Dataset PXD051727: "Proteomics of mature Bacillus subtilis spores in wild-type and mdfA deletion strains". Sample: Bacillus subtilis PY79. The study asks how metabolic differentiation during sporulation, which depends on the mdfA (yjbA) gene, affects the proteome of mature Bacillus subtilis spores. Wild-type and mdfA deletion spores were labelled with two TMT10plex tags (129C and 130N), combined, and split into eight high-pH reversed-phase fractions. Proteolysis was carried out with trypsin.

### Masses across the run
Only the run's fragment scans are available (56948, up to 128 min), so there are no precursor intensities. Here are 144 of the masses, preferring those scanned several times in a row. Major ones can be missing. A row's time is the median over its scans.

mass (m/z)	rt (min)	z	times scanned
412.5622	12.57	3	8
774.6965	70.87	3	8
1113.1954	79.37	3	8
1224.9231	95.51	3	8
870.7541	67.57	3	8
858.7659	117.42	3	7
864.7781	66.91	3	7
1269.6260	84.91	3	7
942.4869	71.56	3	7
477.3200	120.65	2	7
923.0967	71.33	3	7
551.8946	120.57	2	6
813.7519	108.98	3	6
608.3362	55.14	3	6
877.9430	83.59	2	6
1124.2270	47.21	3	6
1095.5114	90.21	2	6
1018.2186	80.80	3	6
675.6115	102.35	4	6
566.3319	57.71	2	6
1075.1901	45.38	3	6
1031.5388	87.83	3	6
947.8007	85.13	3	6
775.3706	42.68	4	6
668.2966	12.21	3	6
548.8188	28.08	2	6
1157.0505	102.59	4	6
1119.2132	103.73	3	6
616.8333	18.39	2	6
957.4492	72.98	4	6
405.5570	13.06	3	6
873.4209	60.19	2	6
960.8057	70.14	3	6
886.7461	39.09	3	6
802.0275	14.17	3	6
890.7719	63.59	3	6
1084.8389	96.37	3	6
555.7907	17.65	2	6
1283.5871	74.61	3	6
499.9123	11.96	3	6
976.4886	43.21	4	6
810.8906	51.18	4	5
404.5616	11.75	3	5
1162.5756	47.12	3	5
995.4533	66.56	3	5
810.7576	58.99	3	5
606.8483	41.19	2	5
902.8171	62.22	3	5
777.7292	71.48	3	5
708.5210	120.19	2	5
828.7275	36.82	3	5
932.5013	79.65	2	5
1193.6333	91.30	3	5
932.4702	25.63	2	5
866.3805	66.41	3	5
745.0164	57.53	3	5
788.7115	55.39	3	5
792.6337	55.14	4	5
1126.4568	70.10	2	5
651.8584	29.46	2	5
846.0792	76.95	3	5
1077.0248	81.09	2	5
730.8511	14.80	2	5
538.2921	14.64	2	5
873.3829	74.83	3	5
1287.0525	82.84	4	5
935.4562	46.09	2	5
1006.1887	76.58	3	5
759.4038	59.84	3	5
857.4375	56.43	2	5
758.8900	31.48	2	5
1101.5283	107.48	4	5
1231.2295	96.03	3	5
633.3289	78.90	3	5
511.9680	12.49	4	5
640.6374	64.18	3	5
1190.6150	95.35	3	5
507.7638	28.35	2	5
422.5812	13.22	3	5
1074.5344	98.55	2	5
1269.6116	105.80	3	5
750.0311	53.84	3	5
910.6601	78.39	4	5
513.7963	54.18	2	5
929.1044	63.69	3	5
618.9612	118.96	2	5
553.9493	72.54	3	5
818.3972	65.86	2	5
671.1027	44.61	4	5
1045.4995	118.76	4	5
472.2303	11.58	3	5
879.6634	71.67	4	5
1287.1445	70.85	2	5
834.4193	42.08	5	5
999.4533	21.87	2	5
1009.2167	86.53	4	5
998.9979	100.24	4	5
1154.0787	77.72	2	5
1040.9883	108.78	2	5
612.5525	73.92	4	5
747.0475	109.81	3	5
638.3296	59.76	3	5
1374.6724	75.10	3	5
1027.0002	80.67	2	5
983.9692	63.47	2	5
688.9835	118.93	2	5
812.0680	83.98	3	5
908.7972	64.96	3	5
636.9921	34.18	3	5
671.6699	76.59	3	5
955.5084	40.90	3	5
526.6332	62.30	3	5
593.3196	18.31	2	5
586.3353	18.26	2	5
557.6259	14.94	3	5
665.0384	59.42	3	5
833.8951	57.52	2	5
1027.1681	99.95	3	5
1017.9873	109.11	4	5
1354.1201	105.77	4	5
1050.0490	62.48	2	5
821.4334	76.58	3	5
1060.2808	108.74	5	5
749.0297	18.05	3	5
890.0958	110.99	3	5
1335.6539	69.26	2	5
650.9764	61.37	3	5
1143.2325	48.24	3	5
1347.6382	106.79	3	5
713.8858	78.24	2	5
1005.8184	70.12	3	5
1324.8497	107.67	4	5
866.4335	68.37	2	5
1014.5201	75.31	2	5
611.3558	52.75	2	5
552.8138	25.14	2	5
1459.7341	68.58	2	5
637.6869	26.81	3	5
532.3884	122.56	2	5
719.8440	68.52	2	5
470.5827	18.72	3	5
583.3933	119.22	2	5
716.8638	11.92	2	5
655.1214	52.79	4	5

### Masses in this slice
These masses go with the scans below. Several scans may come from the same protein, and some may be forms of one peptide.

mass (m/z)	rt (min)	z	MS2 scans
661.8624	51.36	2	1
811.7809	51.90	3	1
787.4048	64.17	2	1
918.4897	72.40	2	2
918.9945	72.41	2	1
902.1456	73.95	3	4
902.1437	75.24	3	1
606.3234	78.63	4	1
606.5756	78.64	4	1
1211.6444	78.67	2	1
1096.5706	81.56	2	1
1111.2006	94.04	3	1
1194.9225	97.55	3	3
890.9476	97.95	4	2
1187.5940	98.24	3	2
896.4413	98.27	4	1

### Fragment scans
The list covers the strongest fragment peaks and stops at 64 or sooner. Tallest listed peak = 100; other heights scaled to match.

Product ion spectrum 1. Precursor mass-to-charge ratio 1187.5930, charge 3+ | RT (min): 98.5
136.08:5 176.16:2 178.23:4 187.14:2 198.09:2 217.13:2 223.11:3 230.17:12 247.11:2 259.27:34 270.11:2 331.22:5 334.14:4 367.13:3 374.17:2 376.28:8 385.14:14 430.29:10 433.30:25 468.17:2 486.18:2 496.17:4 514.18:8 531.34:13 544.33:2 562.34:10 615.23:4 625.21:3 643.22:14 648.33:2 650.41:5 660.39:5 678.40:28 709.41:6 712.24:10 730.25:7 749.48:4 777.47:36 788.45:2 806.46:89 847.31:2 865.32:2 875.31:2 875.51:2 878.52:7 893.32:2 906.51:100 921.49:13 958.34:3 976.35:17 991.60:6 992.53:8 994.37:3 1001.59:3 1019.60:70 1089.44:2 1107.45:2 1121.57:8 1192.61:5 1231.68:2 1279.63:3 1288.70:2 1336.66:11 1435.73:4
Peak annotations: b6 (906.51) | y5 (806.46) | b7 (1019.60) | b5 (777.47) | b4 (678.40) | y2 (433.30) | PDGDEE internal (643.22) | PDGD internal (385.14) | b3 (531.34) | y6 (921.49) | cleaved tag (230.17) | y11 (1336.66) | y3 (562.34) | b2 (430.29) | y7 (992.53) | PDGDE internal (514.18) | y8 (1121.57) | y1 (376.28) | a6 (878.52) | a7 (991.60) | y4 (709.41) | immonium Y (136.08) | b1 (331.22) | b4-H2O (660.39) | y9 (1192.61) | a4 (650.41) | a5 (749.48) | FEG internal (334.14) | y12 (1435.73) | y10 (1279.63) | b7-H2O (1001.59) | b9 (1231.68) | y5-H2O (788.45) | PDG internal (270.11) | y3-H2O (544.33) | b10 (1288.70) | PFE internal (374.17)
Proposed peptide: [TMT6plex]-TVTFVELPDGDEESYTIVGSAEADPFEGK[TMT6plex], very high
Source protein: Transcription elongation factor GreA (greA, P80240)

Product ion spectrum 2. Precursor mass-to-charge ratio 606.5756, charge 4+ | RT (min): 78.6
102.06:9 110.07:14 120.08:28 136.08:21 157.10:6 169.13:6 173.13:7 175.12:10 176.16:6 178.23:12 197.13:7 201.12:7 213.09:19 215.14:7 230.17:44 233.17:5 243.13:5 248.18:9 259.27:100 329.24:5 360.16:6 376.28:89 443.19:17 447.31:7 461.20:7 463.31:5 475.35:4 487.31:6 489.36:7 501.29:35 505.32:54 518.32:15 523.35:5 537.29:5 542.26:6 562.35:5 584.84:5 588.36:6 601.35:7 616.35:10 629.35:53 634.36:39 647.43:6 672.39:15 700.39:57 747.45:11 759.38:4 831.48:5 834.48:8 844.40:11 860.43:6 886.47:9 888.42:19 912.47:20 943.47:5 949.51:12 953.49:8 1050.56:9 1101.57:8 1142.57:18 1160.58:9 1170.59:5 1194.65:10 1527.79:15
Peak annotations: y1 (376.28) | b5 (700.39) | y2 (505.32) | b4 (629.35) | cleaved tag (230.17) | y3 (634.36) | b3 (501.29) | immonium F (120.08) | b7 (912.47) | PD internal (213.09) | b9-H2O (1142.57) | a5 (672.39) | y6 (949.51) | y4 (747.45) | y3-H2O (616.35) | y7 (1050.56) | immonium E (102.06) | b9 (1160.58) | y5 (834.48) | PDFT internal (461.20) | TV-CO internal (173.13) | LT internal (215.14) | TV internal (201.12) | LT-H2O internal (197.13) | a4 (601.35) | PDF internal (360.16) | y2-H2O (487.31) | b1 (329.24) | LE internal (243.13)
Proposed peptide: [TMT6plex]-VGDQAPDFTVLTN[Deamidated]SLEEK[TMT6plex] as its M+1 isotope, high
Source protein: Thiol peroxidase (tpx, P80864)

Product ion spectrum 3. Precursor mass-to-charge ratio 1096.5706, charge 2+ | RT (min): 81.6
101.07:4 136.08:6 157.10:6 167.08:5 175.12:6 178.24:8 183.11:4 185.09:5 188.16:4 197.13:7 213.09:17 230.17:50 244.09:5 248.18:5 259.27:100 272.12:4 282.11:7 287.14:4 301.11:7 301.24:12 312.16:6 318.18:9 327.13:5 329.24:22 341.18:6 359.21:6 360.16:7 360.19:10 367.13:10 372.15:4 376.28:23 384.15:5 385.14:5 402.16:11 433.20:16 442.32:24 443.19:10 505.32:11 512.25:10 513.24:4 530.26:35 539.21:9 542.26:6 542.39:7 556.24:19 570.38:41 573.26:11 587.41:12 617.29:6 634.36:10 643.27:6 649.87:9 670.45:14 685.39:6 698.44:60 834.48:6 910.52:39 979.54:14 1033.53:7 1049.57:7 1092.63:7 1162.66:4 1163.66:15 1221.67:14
Peak annotations: cleaved tag (230.17) | y1 (376.28) | y2 (505.32) | y3 (634.36) | y7 (1049.57) | y5 (834.48) | b2 (157.10) | y8 (1162.66) | immonium Q (101.07) | b3 (272.12)
Proposed peptide: VGDQAPDFTVLTNSLEEK[TMT6plex], moderate
Source protein: Thiol peroxidase (tpx, P80864), if the peptide is right

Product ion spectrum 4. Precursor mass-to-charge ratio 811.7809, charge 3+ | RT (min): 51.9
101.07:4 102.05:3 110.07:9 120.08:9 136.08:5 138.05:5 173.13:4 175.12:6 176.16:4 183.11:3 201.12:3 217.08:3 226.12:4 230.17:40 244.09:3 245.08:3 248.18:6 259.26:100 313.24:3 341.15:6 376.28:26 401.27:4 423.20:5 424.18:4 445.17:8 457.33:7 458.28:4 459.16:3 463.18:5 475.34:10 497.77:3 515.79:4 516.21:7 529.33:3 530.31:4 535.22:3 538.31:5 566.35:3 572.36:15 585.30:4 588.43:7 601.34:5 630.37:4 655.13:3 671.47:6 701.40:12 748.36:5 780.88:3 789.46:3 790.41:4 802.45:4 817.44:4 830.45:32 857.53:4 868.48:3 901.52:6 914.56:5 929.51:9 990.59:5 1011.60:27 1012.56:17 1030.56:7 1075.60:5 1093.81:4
Peak annotations: cleaved tag (230.17) | b5 (830.45) | y8-CH4SO (1011.60) | y1 (376.28) | b7-H2O (1012.56) | b3 (572.36) | b4 (701.40) | y2 (475.34) | b6 (929.51) | y3 (588.43) | b7 (1030.56) | b2 (457.33) | PGGE internal (341.15) | a6 (901.52) | y4-CH4SO (671.47) | y8(2+) (538.31) | y7-CH4SO (914.56) | y8 (1075.60) | y13(2+) (802.45) | y6-CH4SO (857.53) | b7(2+) (515.79) | immonium Q (101.07) | immonium E (102.05) | GGE internal (244.09)
Proposed peptide: K[TMT6plex]VDEEVTVQTPGGEM[Oxidation]LVK[TMT6plex], moderate / K[TMT6plex]VDEEVTVQTP[Oxidation]GGEMLVK[TMT6plex], very low / [TMT6plex]-KVDEEVTVQTPGGEM[Oxidation]LVK[TMT6plex], very low
Source protein: Transcription elongation factor GreA (greA, P80240)

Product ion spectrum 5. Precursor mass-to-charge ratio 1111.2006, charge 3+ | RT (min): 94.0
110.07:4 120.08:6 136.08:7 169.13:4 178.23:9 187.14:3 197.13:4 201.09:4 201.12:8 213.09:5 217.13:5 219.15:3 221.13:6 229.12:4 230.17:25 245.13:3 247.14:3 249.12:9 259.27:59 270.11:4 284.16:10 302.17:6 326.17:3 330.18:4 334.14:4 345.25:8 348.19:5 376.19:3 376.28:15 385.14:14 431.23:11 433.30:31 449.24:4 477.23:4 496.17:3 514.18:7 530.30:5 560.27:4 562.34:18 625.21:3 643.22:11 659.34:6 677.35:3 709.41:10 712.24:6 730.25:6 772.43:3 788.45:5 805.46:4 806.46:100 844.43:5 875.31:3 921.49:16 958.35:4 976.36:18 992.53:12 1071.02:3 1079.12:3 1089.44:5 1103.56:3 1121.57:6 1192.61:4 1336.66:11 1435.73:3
Compared with scan 1, this peptide measures about 229.18 Da lighter. Shared peaks include that scan's y4, y5, y6, y7, y8, y9, y11 and y12. Moved by the same mass: scan 1's b6 to 677.35.
Peak annotations: y5 (806.46) | y2 (433.30) | cleaved tag (230.17) | y3 (562.34) | y6 (921.49) | y1 (376.28) | PDGD internal (385.14) | y7 (992.53) | y11 (1336.66) | PDGDEE internal (643.22) | b4-H2O (431.23) | b3-H2O (284.16) | y4 (709.41) | TF internal (249.12) | b2 (201.12) | immonium Y (136.08) | PDGDE internal (514.18) | b6-H2O (659.34) | y8 (1121.57) | b3 (302.17) | TF-CO internal (221.13) | immonium F (120.08) | VTF internal (348.19) | y5-H2O (788.45) | PD internal (213.09) | b5-H2O (530.30) | PF-CO internal (217.13) | FEG internal (334.14) | b4 (449.24) | VE internal (229.12) | TFVE internal (477.23) | y9 (1192.61) | PDG internal (270.11) | VTF-H2O internal (330.18) | AE internal (201.09) | FV-CO internal (219.15) | FV internal (247.14) | FVE internal (376.19) | y18-NH3(2+) (1071.02) | b7-H2O (772.43) | y12 (1435.73) | PF internal (245.13) | b6 (677.35) | LPD internal (326.17) | y8-H2O (1103.56)
Proposed peptide: TVTFVELPDGDEESYTIVGSAEADPFEGK[TMT6plex], very high
Source protein: Transcription elongation factor GreA (greA, P80240)

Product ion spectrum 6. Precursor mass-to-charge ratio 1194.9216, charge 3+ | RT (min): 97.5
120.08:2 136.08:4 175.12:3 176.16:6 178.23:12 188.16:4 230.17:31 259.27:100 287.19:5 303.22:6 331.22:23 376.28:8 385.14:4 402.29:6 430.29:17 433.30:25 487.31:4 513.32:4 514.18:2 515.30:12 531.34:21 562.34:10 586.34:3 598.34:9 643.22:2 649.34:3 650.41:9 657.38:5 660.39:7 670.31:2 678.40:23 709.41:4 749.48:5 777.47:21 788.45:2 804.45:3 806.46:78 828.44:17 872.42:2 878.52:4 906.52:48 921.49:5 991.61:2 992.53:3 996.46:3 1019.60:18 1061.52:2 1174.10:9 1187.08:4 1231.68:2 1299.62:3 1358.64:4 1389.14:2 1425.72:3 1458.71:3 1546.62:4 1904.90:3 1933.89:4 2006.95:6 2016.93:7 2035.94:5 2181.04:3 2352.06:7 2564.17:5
Compared with scan 1, this peptide measures about 21.99 Da heavier. Shared peaks include scan 1's b9, y1, y2, y3, y4, y5, y6 and y7.
Peak annotations: y5 (806.46) | b6 (906.52) | cleaved tag (230.17) | y2 (433.30) | b4 (678.40) | b1 (331.22) | b3 (531.34) | b5 (777.47) | b7 (1019.60) | b2 (430.29) | y3 (562.34) | a4 (650.41) | y1 (376.28) | b16-H2O (2016.93) | y20 (2352.06) | b4-H2O (660.39) | a2 (402.29) | a1 (303.22) | y22 (2564.17) | a5 (749.48) | y6 (921.49) | y4 (709.41) | b3-H2O (513.32) | b15 (1933.89) | immonium Y (136.08) | a6 (878.52) | y7 (992.53) | b11 (1425.72) | immonium F (120.08) | a7 (991.61) | y5-H2O (788.45) | b9 (1231.68)
Proposed peptide: [TMT6plex]-TVTFVELPDGDEESYTIVGSAEADPFEGK[TMT6plex] and a sodium ion in place of a proton (+21.982 Da), position not fixed by the fragments, high
Source protein: Transcription elongation factor GreA (greA, P80240)

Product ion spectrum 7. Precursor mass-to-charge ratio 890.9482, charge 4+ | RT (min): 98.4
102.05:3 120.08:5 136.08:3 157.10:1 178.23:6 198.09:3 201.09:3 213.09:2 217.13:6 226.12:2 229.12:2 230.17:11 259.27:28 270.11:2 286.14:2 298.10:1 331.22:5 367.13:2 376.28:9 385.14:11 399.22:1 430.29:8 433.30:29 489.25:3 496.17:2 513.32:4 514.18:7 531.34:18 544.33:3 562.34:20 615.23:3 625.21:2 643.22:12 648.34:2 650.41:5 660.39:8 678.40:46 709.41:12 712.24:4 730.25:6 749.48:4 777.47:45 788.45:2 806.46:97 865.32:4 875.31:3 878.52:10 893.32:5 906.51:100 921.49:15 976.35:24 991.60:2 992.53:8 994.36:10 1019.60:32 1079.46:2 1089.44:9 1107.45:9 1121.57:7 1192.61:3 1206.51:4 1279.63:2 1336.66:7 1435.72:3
The same neutral mass as scan 1, at another charge and at about the same time. Shared peaks include scan 1's y5, y6, y7, y8, y9, y10, y11 and y12.
Peak annotations: b6 (906.51) | y5 (806.46) | b4 (678.40) | b5 (777.47) | b7 (1019.60) | y2 (433.30) | y3 (562.34) | b3 (531.34) | y6 (921.49) | y4 (709.41) | PDGDEE internal (643.22) | PDGD internal (385.14) | cleaved tag (230.17) | a6 (878.52) | y1 (376.28) | b2 (430.29) | b4-H2O (660.39) | y7 (992.53) | PDGDE internal (514.18) | y8 (1121.57) | y11 (1336.66) | immonium F (120.08) | a4 (650.41) | b1 (331.22) | b3-H2O (513.32) | a5 (749.48) | AE internal (201.09) | immonium E (102.05) | immonium Y (136.08) | y9 (1192.61) | y12 (1435.72) | y3-H2O (544.33) | PDG internal (270.11) | a7 (991.60) | y5-H2O (788.45) | y10 (1279.63) | PD internal (213.09) | VE internal (229.12) | VG internal (157.10)
Proposed peptide: [TMT6plex]-TVTFVELPDGDEESYTIVGSAEADPFEGK[TMT6plex], very high
Source protein: Transcription elongation factor GreA (greA, P80240)

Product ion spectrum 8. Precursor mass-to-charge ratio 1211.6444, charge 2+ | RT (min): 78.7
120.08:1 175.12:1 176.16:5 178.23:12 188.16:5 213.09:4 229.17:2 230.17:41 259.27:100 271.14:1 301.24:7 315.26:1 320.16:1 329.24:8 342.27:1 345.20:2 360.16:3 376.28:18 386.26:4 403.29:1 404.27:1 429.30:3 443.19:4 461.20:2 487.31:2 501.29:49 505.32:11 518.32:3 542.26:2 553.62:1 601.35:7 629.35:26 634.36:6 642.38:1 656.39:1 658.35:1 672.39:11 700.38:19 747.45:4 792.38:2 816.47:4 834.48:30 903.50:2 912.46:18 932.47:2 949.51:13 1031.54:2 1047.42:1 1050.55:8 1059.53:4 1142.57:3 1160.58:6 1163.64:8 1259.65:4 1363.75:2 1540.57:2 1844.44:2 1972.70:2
Peak annotations: b3 (501.29) | cleaved tag (230.17) | y5 (834.48) | b4 (629.35) | b5 (700.38) | y1 (376.28) | b7 (912.46) | y6 (949.51) | a5 (672.39) | y2 (505.32) | y8 (1163.64) | y7 (1050.55) | b1 (329.24) | a1 (301.24) | a4 (601.35) | y3 (634.36) | b9 (1160.58) | y4 (747.45) | b2 (386.26) | b10 (1259.65) | PD internal (213.09) | b8 (1059.53) | y5-H2O (816.47) | b9-H2O (1142.57) | PDF internal (360.16) | PDFT internal (461.20) | y10 (1363.75) | y6-NH3 (932.47) | y2-H2O (487.31) | immonium F (120.08)
Proposed peptide: [TMT6plex]-VGDQAPDFTVLTN[Deamidated]SLEEK[TMT6plex], very high
Source protein: Thiol peroxidase (tpx, P80864)

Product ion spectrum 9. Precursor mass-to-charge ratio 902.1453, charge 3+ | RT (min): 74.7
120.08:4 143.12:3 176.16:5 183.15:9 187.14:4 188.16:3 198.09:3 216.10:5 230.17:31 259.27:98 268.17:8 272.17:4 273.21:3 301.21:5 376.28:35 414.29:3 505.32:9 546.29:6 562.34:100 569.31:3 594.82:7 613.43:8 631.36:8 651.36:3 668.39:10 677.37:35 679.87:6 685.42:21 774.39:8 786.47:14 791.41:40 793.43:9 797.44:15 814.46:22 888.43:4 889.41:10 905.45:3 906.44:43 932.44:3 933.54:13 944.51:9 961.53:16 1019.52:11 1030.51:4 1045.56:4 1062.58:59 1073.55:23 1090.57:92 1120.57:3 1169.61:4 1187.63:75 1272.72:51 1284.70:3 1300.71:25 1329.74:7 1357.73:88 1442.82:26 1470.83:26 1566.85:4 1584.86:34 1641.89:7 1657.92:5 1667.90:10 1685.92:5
Peak annotations: y3 (562.34) | b7 (1090.57) | b10 (1357.73) | b8 (1187.63) | a7 (1062.58) | a9 (1272.72) | y6 (906.44) | y5 (791.41) | y4 (677.37) | y1 (376.28) | b12 (1584.86) | cleaved tag (230.17) | b11 (1470.83) | a11 (1442.82) | b9 (1300.71) | b7-NH3 (1073.55) | b5 (814.46) | b4 (685.42) | b6 (961.53) | b5-NH3 (797.44) | a5 (786.47) | a6 (933.54) | y7 (1019.52) | b13-H2O (1667.90) | b4-NH3 (668.39) | y6-NH3 (889.41) | y2 (505.32) | b6-NH3 (944.51) | PIG internal (268.17) | y5-NH3 (774.39) | a10 (1329.74) | b13 (1685.92) | b1 (301.21) | a13 (1657.92) | NT internal (216.10) | immonium F (120.08) | y6-H2O (888.43) | b12-H2O (1566.85) | b8-H2O (1169.61) | y8 (1120.57) | a1 (273.21) | b2 (414.29) | NT-H2O internal (198.09)
Proposed peptide: [TMT6plex]-AIRDEFEPIGLNTLN[Deamidated]NN[Deamidated]GEK[TMT6plex], high
Source protein: Protein hit (hit, O07513)

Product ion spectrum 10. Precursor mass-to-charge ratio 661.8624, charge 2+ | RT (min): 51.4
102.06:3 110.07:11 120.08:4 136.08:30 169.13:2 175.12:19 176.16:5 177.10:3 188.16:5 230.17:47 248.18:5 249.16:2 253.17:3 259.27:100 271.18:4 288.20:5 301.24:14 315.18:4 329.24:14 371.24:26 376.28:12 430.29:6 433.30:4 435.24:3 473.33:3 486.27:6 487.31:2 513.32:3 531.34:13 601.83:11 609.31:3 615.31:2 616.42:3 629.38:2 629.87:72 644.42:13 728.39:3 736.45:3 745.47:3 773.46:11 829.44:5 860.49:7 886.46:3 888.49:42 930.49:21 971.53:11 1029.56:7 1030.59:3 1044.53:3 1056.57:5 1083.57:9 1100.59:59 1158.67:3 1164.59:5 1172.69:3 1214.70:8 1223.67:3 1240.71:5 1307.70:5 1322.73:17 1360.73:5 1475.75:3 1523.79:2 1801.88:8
Peak annotations: precursor-CH4SO(2+) (629.87) | cleaved tag (230.17) | b6 (888.49) | y3-CH4SO (371.24) | y8-CH4SO (930.49) | y1 (175.12) | precursor (1322.73) | a1 (301.24) | b1 (329.24) | b3 (531.34) | b4 (644.42) | b5 (773.46) | b7-CH4SO (971.53) | a6 (860.49) | b2 (430.29) | y4-CH4SO (486.27) | y2 (288.20) | y7-CH4SO (829.44) | y2-NH3 (271.18) | a5 (745.47) | y3 (435.24) | b3-H2O (513.32) | a4 (616.42) | immonium E (102.06) | y6-CH4SO (728.39) | y5-CH4SO (615.31)
Proposed peptide: [TMT6plex]-VTTLEN[Deamidated]M[Oxidation]IR, very high
Source protein: Transcription elongation factor GreA (greA, P80240)

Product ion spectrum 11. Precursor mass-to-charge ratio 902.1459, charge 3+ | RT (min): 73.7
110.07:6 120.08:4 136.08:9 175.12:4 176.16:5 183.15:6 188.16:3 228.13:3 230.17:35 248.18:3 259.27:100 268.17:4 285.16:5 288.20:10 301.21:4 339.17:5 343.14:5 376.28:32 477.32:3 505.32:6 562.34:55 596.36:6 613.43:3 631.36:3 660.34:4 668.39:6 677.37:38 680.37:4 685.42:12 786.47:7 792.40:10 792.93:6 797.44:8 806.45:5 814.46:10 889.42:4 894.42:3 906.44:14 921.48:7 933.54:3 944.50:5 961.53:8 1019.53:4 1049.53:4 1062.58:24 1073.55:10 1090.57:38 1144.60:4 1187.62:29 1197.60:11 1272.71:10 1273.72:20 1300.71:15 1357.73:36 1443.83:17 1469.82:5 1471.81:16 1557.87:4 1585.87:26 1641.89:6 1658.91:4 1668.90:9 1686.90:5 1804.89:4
The same precursor as scan 9. A modification may sit on another residue here, which would move the fragments between the two sites. Recurring here: that scan's b9, b10, y1, y2, y3, y4, y6 and y7.
Peak annotations: y3 (562.34) | y4 (677.37) | b7 (1090.57) | b10 (1357.73) | cleaved tag (230.17) | y1 (376.28) | b8 (1187.62) | a7 (1062.58) | b9 (1300.71) | y6 (906.44) | b4 (685.42) | a9 (1272.71) | b5 (814.46) | y5 (792.40) | b7-NH3 (1073.55) | b5-NH3 (797.44) | b6 (961.53) | a5 (786.47) | y2 (505.32) | b4-NH3 (668.39) | b12(2+) (792.93) | GLN internal (285.16) | b6-NH3 (944.50) | y6-NH3 (889.42) | y4-NH3 (660.34) | y7 (1019.53) | PIG internal (268.17) | b1 (301.21) | immonium F (120.08) | a6 (933.54) | LN internal (228.13)
Proposed peptide: [TMT6plex]-AIRDEFEPIGLNTLNN[Deamidated]N[Deamidated]GEK[TMT6plex], very high
Source protein: Protein hit (hit, O07513)

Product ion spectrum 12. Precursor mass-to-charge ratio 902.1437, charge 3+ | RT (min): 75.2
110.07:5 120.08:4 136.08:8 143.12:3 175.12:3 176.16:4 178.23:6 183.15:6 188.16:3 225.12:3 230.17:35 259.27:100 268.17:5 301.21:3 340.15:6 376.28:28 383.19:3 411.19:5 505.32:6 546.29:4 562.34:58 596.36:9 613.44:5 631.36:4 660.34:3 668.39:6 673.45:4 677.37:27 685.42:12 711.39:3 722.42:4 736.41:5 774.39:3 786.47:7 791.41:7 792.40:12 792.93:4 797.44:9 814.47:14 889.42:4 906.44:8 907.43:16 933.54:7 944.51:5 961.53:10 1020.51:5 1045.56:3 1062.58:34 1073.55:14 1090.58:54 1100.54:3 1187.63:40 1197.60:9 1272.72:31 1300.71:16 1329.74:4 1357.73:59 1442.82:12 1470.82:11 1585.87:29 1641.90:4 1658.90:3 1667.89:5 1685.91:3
Same precursor as scan 9. A modification may sit on another residue here, which would move the fragments between the two sites. Shared peaks include scan 9's b10, b11, b13, y1, y2, y3, y4 and y6.
Peak annotations: b10 (1357.73) | y3 (562.34) | b7 (1090.58) | b8 (1187.63) | cleaved tag (230.17) | a7 (1062.58) | a9 (1272.72) | y1 (376.28) | y4 (677.37) | b9 (1300.71) | b7-NH3 (1073.55) | b5 (814.47) | a11 (1442.82) | y5 (792.40) | b4 (685.42) | b11 (1470.82) | b6 (961.53) | b5-NH3 (797.44) | y6 (906.44) | a5 (786.47) | a6 (933.54) | y2 (505.32) | b4-NH3 (668.39) | b6-NH3 (944.51) | PIG internal (268.17) | b13-H2O (1667.89) | y6-NH3 (889.42) | immonium F (120.08) | a10 (1329.74) | b12(2+) (792.93) | b13 (1685.91) | y4-NH3 (660.34) | b1 (301.21) | y5-H2O (774.39)
Proposed peptide: [TMT6plex]-AIRDEFEPIGLNTLNN[Deamidated]N[Deamidated]GEK[TMT6plex], low / [TMT6plex]-AIRDEFEPIGLNTLN[Deamidated]NN[Deamidated]GEK[TMT6plex], low
Source protein: Protein hit (hit, O07513)

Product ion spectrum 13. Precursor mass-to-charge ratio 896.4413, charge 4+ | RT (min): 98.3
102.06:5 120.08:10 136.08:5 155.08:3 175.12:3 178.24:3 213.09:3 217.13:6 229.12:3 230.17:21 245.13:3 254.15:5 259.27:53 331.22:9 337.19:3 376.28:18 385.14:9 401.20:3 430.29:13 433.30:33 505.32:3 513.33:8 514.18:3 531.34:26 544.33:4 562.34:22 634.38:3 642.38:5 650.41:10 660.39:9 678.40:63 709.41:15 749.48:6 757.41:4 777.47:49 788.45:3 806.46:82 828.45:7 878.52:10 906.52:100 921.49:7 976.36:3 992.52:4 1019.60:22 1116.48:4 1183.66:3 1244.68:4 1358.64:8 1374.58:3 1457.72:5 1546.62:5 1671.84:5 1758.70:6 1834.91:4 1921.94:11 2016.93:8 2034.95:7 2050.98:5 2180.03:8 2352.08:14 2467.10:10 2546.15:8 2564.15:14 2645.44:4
Same neutral mass as scan 6, at another charge. A modification may sit on another residue here, which would move the fragments between the two sites. Shared peaks include that scan's y2, y3, y4, y5, y6, y7, y20 and y22.
Peak annotations: b6 (906.52) | y5 (806.46) | b4 (678.40) | b5 (777.47) | y2 (433.30) | b3 (531.34) | b7 (1019.60) | y3 (562.34) | cleaved tag (230.17) | y1 (376.28) | y4 (709.41) | y20 (2352.08) | y22 (2564.15) | b2 (430.29) | y16 (1921.94) | y21 (2467.10) | a4 (650.41) | a6 (878.52) | immonium F (120.08) | b4-H2O (660.39) | PDGD internal (385.14) | b1 (331.22) | y18 (2180.03) | b3-H2O (513.33) | y22-H2O (2546.15) | y11 (1358.64) | y6 (921.49) | a5 (749.48) | PF-CO internal (217.13) | y14 (1671.84) | y17 (2050.98) | y12 (1457.72) | immonium Y (136.08) | immonium E (102.06) | y15 (1834.91) | y7 (992.52) | y3-H2O (544.33) | PD internal (213.09) | PDGDE internal (514.18) | VE internal (229.12) | PF internal (245.13) | y5-H2O (788.45)
Proposed peptide: [TMT6plex]-TVTFVELPDGDEESYTIVGSAEADPFEGK[TMT6plex] plus a sodium ion in place of a proton (+21.982 Da), site not determined, high
Source protein: Transcription elongation factor GreA (greA, P80240)

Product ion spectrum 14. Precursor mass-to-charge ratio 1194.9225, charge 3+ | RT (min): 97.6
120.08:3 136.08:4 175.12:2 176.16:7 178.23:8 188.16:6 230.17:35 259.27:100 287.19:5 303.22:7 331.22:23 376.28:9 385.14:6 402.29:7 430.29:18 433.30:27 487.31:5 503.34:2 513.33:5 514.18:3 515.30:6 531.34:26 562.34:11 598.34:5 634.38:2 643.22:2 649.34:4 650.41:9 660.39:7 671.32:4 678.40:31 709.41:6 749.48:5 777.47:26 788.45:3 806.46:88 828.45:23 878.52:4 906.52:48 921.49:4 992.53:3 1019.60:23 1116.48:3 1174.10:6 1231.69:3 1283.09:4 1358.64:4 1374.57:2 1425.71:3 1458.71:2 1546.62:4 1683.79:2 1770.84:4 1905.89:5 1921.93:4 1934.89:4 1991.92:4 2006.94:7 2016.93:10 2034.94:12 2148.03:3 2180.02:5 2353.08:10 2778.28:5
The same precursor as scan 6 and at about the same time. A modification may sit on another residue here, which would move the fragments between the two sites. The peaks in common include that scan's b9, y1, y2, y3, y4, y5, y6 and y7.
Peak annotations: y5 (806.46) | b6 (906.52) | cleaved tag (230.17) | b4 (678.40) | y2 (433.30) | b5 (777.47) | b3 (531.34) | b7 (1019.60) | b1 (331.22) | b2 (430.29) | b16 (2034.94) | y3 (562.34) | b16-H2O (2016.93) | a4 (650.41) | y1 (376.28) | a1 (303.22) | b4-H2O (660.39) | a2 (402.29) | a16 (2006.94) | PDGD internal (385.14) | y4 (709.41) | y18 (2180.02) | b3-H2O (513.33) | a5 (749.48) | b14 (1770.84) | y6 (921.49) | immonium Y (136.08) | a6 (878.52) | b17 (2148.03) | y7 (992.53) | y5-H2O (788.45) | b9 (1231.69) | immonium F (120.08) | b13 (1683.79) | a3 (503.34)
Proposed peptide: [TMT6plex]-TVTFVELPDGDEESYTIVGSAEADPFEGK[TMT6plex] plus a sodium ion in place of a proton (+21.982 Da), site not determined, high
Source protein: Transcription elongation factor GreA (greA, P80240)

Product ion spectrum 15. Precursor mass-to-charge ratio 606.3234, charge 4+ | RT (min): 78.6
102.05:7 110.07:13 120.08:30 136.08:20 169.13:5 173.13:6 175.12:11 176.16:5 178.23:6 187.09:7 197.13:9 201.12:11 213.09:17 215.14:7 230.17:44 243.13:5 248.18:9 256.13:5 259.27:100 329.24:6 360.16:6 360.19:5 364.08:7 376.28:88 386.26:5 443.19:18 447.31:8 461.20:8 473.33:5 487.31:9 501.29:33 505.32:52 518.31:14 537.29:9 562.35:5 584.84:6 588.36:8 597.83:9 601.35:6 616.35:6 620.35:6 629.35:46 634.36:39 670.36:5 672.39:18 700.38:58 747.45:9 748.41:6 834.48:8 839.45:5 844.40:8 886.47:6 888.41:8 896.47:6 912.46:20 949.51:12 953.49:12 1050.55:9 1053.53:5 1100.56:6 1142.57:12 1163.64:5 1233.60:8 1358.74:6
The same neutral mass as scan 8, in a different charge state and at about the same time. Recurring here: that scan's y1, y2, y3, y4, y5, y6, y7 and y8.
Peak annotations: y1 (376.28) | b5 (700.38) | y2 (505.32) | b4 (629.35) | cleaved tag (230.17) | y3 (634.36) | b3 (501.29) | immonium F (120.08) | b7 (912.46) | a5 (672.39) | PD internal (213.09) | y6 (949.51) | b9-H2O (1142.57) | TV internal (201.12) | LT-H2O internal (197.13) | y7 (1050.55) | y4 (747.45) | y2-H2O (487.31) | y5 (834.48) | PDFT internal (461.20) | immonium E (102.05) | LT internal (215.14) | PDF internal (360.16) | y3-H2O (616.35) | a4 (601.35) | b1 (329.24) | TV-CO internal (173.13) | LE internal (243.13) | y8 (1163.64) | b2 (386.26)
Proposed peptide: [TMT6plex]-VGDQAPDFTVLTN[Deamidated]SLEEK[TMT6plex], very high
Source protein: Thiol peroxidase (tpx, P80864)

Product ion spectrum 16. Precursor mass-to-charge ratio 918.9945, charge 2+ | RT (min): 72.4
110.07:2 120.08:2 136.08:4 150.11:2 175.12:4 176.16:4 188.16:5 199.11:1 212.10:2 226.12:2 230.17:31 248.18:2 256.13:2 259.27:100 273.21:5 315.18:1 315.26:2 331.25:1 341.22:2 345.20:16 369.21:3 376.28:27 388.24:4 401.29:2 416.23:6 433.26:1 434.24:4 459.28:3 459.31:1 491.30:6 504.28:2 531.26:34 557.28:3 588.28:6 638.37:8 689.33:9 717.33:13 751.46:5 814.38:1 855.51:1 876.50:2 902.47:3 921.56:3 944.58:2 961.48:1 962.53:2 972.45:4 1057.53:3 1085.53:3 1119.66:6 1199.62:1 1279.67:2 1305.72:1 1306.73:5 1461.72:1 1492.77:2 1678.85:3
Peak annotations: b3 (531.26) | cleaved tag (230.17) | y1 (376.28) | b1 (345.20) | b5 (717.33) | a5 (689.33) | y3 (638.37) | y8 (1119.66) | b2 (416.23) | y2 (491.30) | b4 (588.28) | y4 (751.46) | y10 13C (1306.73) | b8 (972.45) | a2 (388.24) | b9 (1085.53) | y6 (921.56) | PTGL internal (369.21) | a9 (1057.53) | immonium F (120.08) | PTG internal (256.13) | b6 (814.38) | y10 (1305.72)
Proposed peptide: [TMT6plex]-DAN[Deamidated]GEPTGLLFDK[TMT6plex] as its M+1 isotope, high
Source protein: Putative amidohydrolase YtcJ (ytcJ, O34355)

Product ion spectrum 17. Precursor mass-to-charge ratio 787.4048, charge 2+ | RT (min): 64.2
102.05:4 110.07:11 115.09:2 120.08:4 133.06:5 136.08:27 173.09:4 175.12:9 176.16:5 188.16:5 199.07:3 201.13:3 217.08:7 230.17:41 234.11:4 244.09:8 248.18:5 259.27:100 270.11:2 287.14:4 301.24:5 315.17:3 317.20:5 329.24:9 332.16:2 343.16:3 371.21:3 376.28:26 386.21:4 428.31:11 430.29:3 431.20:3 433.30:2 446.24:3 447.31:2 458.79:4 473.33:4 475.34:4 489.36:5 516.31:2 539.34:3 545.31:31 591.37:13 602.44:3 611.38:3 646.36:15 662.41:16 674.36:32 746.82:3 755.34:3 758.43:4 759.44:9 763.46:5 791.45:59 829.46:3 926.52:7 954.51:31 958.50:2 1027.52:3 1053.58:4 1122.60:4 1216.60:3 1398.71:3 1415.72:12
Peak annotations: b5 (791.45) | cleaved tag (230.17) | b6 (954.51) | immonium Y (136.08) | b4 (662.41) | b3 (591.37) | b2 (428.31) | b1 (329.24) | a6 (926.52) | y2-NH3 (217.08) | a5 (763.46) | a1 (301.24) | y1 (133.06) | b8-H2O (1122.60) | y2 (234.11) | y3-H2O (287.14) | b7 (1053.58) | immonium E (102.05)
Proposed peptide: [TMT6plex]-VVYAEYVSEATN, very high
Source protein: Thiol peroxidase (tpx, P80864)

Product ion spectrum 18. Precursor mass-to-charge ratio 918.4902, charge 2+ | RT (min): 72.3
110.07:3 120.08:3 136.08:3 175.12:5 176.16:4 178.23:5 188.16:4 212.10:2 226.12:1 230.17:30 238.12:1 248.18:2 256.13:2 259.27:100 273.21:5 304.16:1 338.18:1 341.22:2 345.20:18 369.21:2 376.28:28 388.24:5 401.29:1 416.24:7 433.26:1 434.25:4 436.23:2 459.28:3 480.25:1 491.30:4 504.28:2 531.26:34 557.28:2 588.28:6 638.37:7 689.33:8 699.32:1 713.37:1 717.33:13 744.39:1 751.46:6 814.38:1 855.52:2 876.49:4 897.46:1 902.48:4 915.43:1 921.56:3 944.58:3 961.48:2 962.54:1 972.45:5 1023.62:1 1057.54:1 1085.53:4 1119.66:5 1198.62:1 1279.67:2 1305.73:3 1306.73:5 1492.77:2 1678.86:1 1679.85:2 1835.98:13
Peak annotations: b3 (531.26) | cleaved tag (230.17) | y1 (376.28) | b1 (345.20) | b5 (717.33) | precursor (1835.98) | a5 (689.33) | b2 (416.24) | y3 (638.37) | y4 (751.46) | b4 (588.28) | a2 (388.24) | b8 (972.45) | y8 (1119.66) | y10 13C (1306.73) | y2 (491.30) | b9 (1085.53) | y6 (921.56) | y10 (1305.73) | immonium F (120.08) | PTGL internal (369.21) | PTG internal (256.13) | a9 (1057.54) | b7 (915.43) | PTG-H2O internal (238.12) | b10 (1198.62) | b6 (814.38) | b5-H2O (699.32)
Proposed peptide: [TMT6plex]-DAN[Deamidated]GEPTGLLFDK[TMT6plex], very high
Source protein: Putative amidohydrolase YtcJ (ytcJ, O34355)

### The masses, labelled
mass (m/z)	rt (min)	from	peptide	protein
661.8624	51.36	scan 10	[TMT6plex]-VTTLEN[Deamidated]M[Oxidation]IR	greA
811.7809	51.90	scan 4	K[TMT6plex]VDEEVTVQTPGGEM[Oxidation]LVK[TMT6plex] (site uncertain)	greA
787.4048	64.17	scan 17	[TMT6plex]-VVYAEYVSEATN	tpx
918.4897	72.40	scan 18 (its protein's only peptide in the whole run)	[TMT6plex]-DAN[Deamidated]GEPTGLLFDK[TMT6plex]	ytcJ (rests on one peptide)
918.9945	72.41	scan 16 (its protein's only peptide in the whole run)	[TMT6plex]-DAN[Deamidated]GEPTGLLFDK[TMT6plex] as its M+1 isotope	ytcJ (rests on one peptide)
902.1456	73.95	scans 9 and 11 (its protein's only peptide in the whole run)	[TMT6plex]-AIRDEFEPIGLNTLNN[Deamidated]N[Deamidated]GEK[TMT6plex]	hit (rests on one peptide)
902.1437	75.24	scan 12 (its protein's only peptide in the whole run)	[TMT6plex]-AIRDEFEPIGLNTLNN[Deamidated]N[Deamidated]GEK[TMT6plex] (site uncertain)	hit (rests on one peptide)
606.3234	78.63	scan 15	[TMT6plex]-VGDQAPDFTVLTN[Deamidated]SLEEK[TMT6plex]	tpx
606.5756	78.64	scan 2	[TMT6plex]-VGDQAPDFTVLTN[Deamidated]SLEEK[TMT6plex] as its M+1 isotope	tpx
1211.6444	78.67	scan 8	[TMT6plex]-VGDQAPDFTVLTN[Deamidated]SLEEK[TMT6plex]	tpx
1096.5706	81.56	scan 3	VGDQAPDFTVLTNSLEEK[TMT6plex] (uncertain)	tpx, if the peptide is right
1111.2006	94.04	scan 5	TVTFVELPDGDEESYTIVGSAEADPFEGK[TMT6plex]	greA
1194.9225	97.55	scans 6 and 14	[TMT6plex]-TVTFVELPDGDEESYTIVGSAEADPFEGK[TMT6plex] with a sodium ion in place of a proton (+21.982 Da) (unlocalised)	greA
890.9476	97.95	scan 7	[TMT6plex]-TVTFVELPDGDEESYTIVGSAEADPFEGK[TMT6plex]	greA
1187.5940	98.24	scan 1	[TMT6plex]-TVTFVELPDGDEESYTIVGSAEADPFEGK[TMT6plex]	greA
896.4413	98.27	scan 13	[TMT6plex]-TVTFVELPDGDEESYTIVGSAEADPFEGK[TMT6plex], carrying a sodium ion in place of a proton (+21.982 Da) at an undetermined site	greA

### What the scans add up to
- Scans 1, 4, 5, 6, 7, 10, 13 and 14: 3 peptides of Transcription elongation factor GreA (greA, P80240). These scans cover residues 65-73, 92-120 and 135-152 of its 157 residues.
- Scans 2, 8, 15 and 17: 2 peptides of Thiol peroxidase (tpx, P80864). These scans cover residues 20-37 and 140-151 of its 167 residues. Scan 3 may belong here too.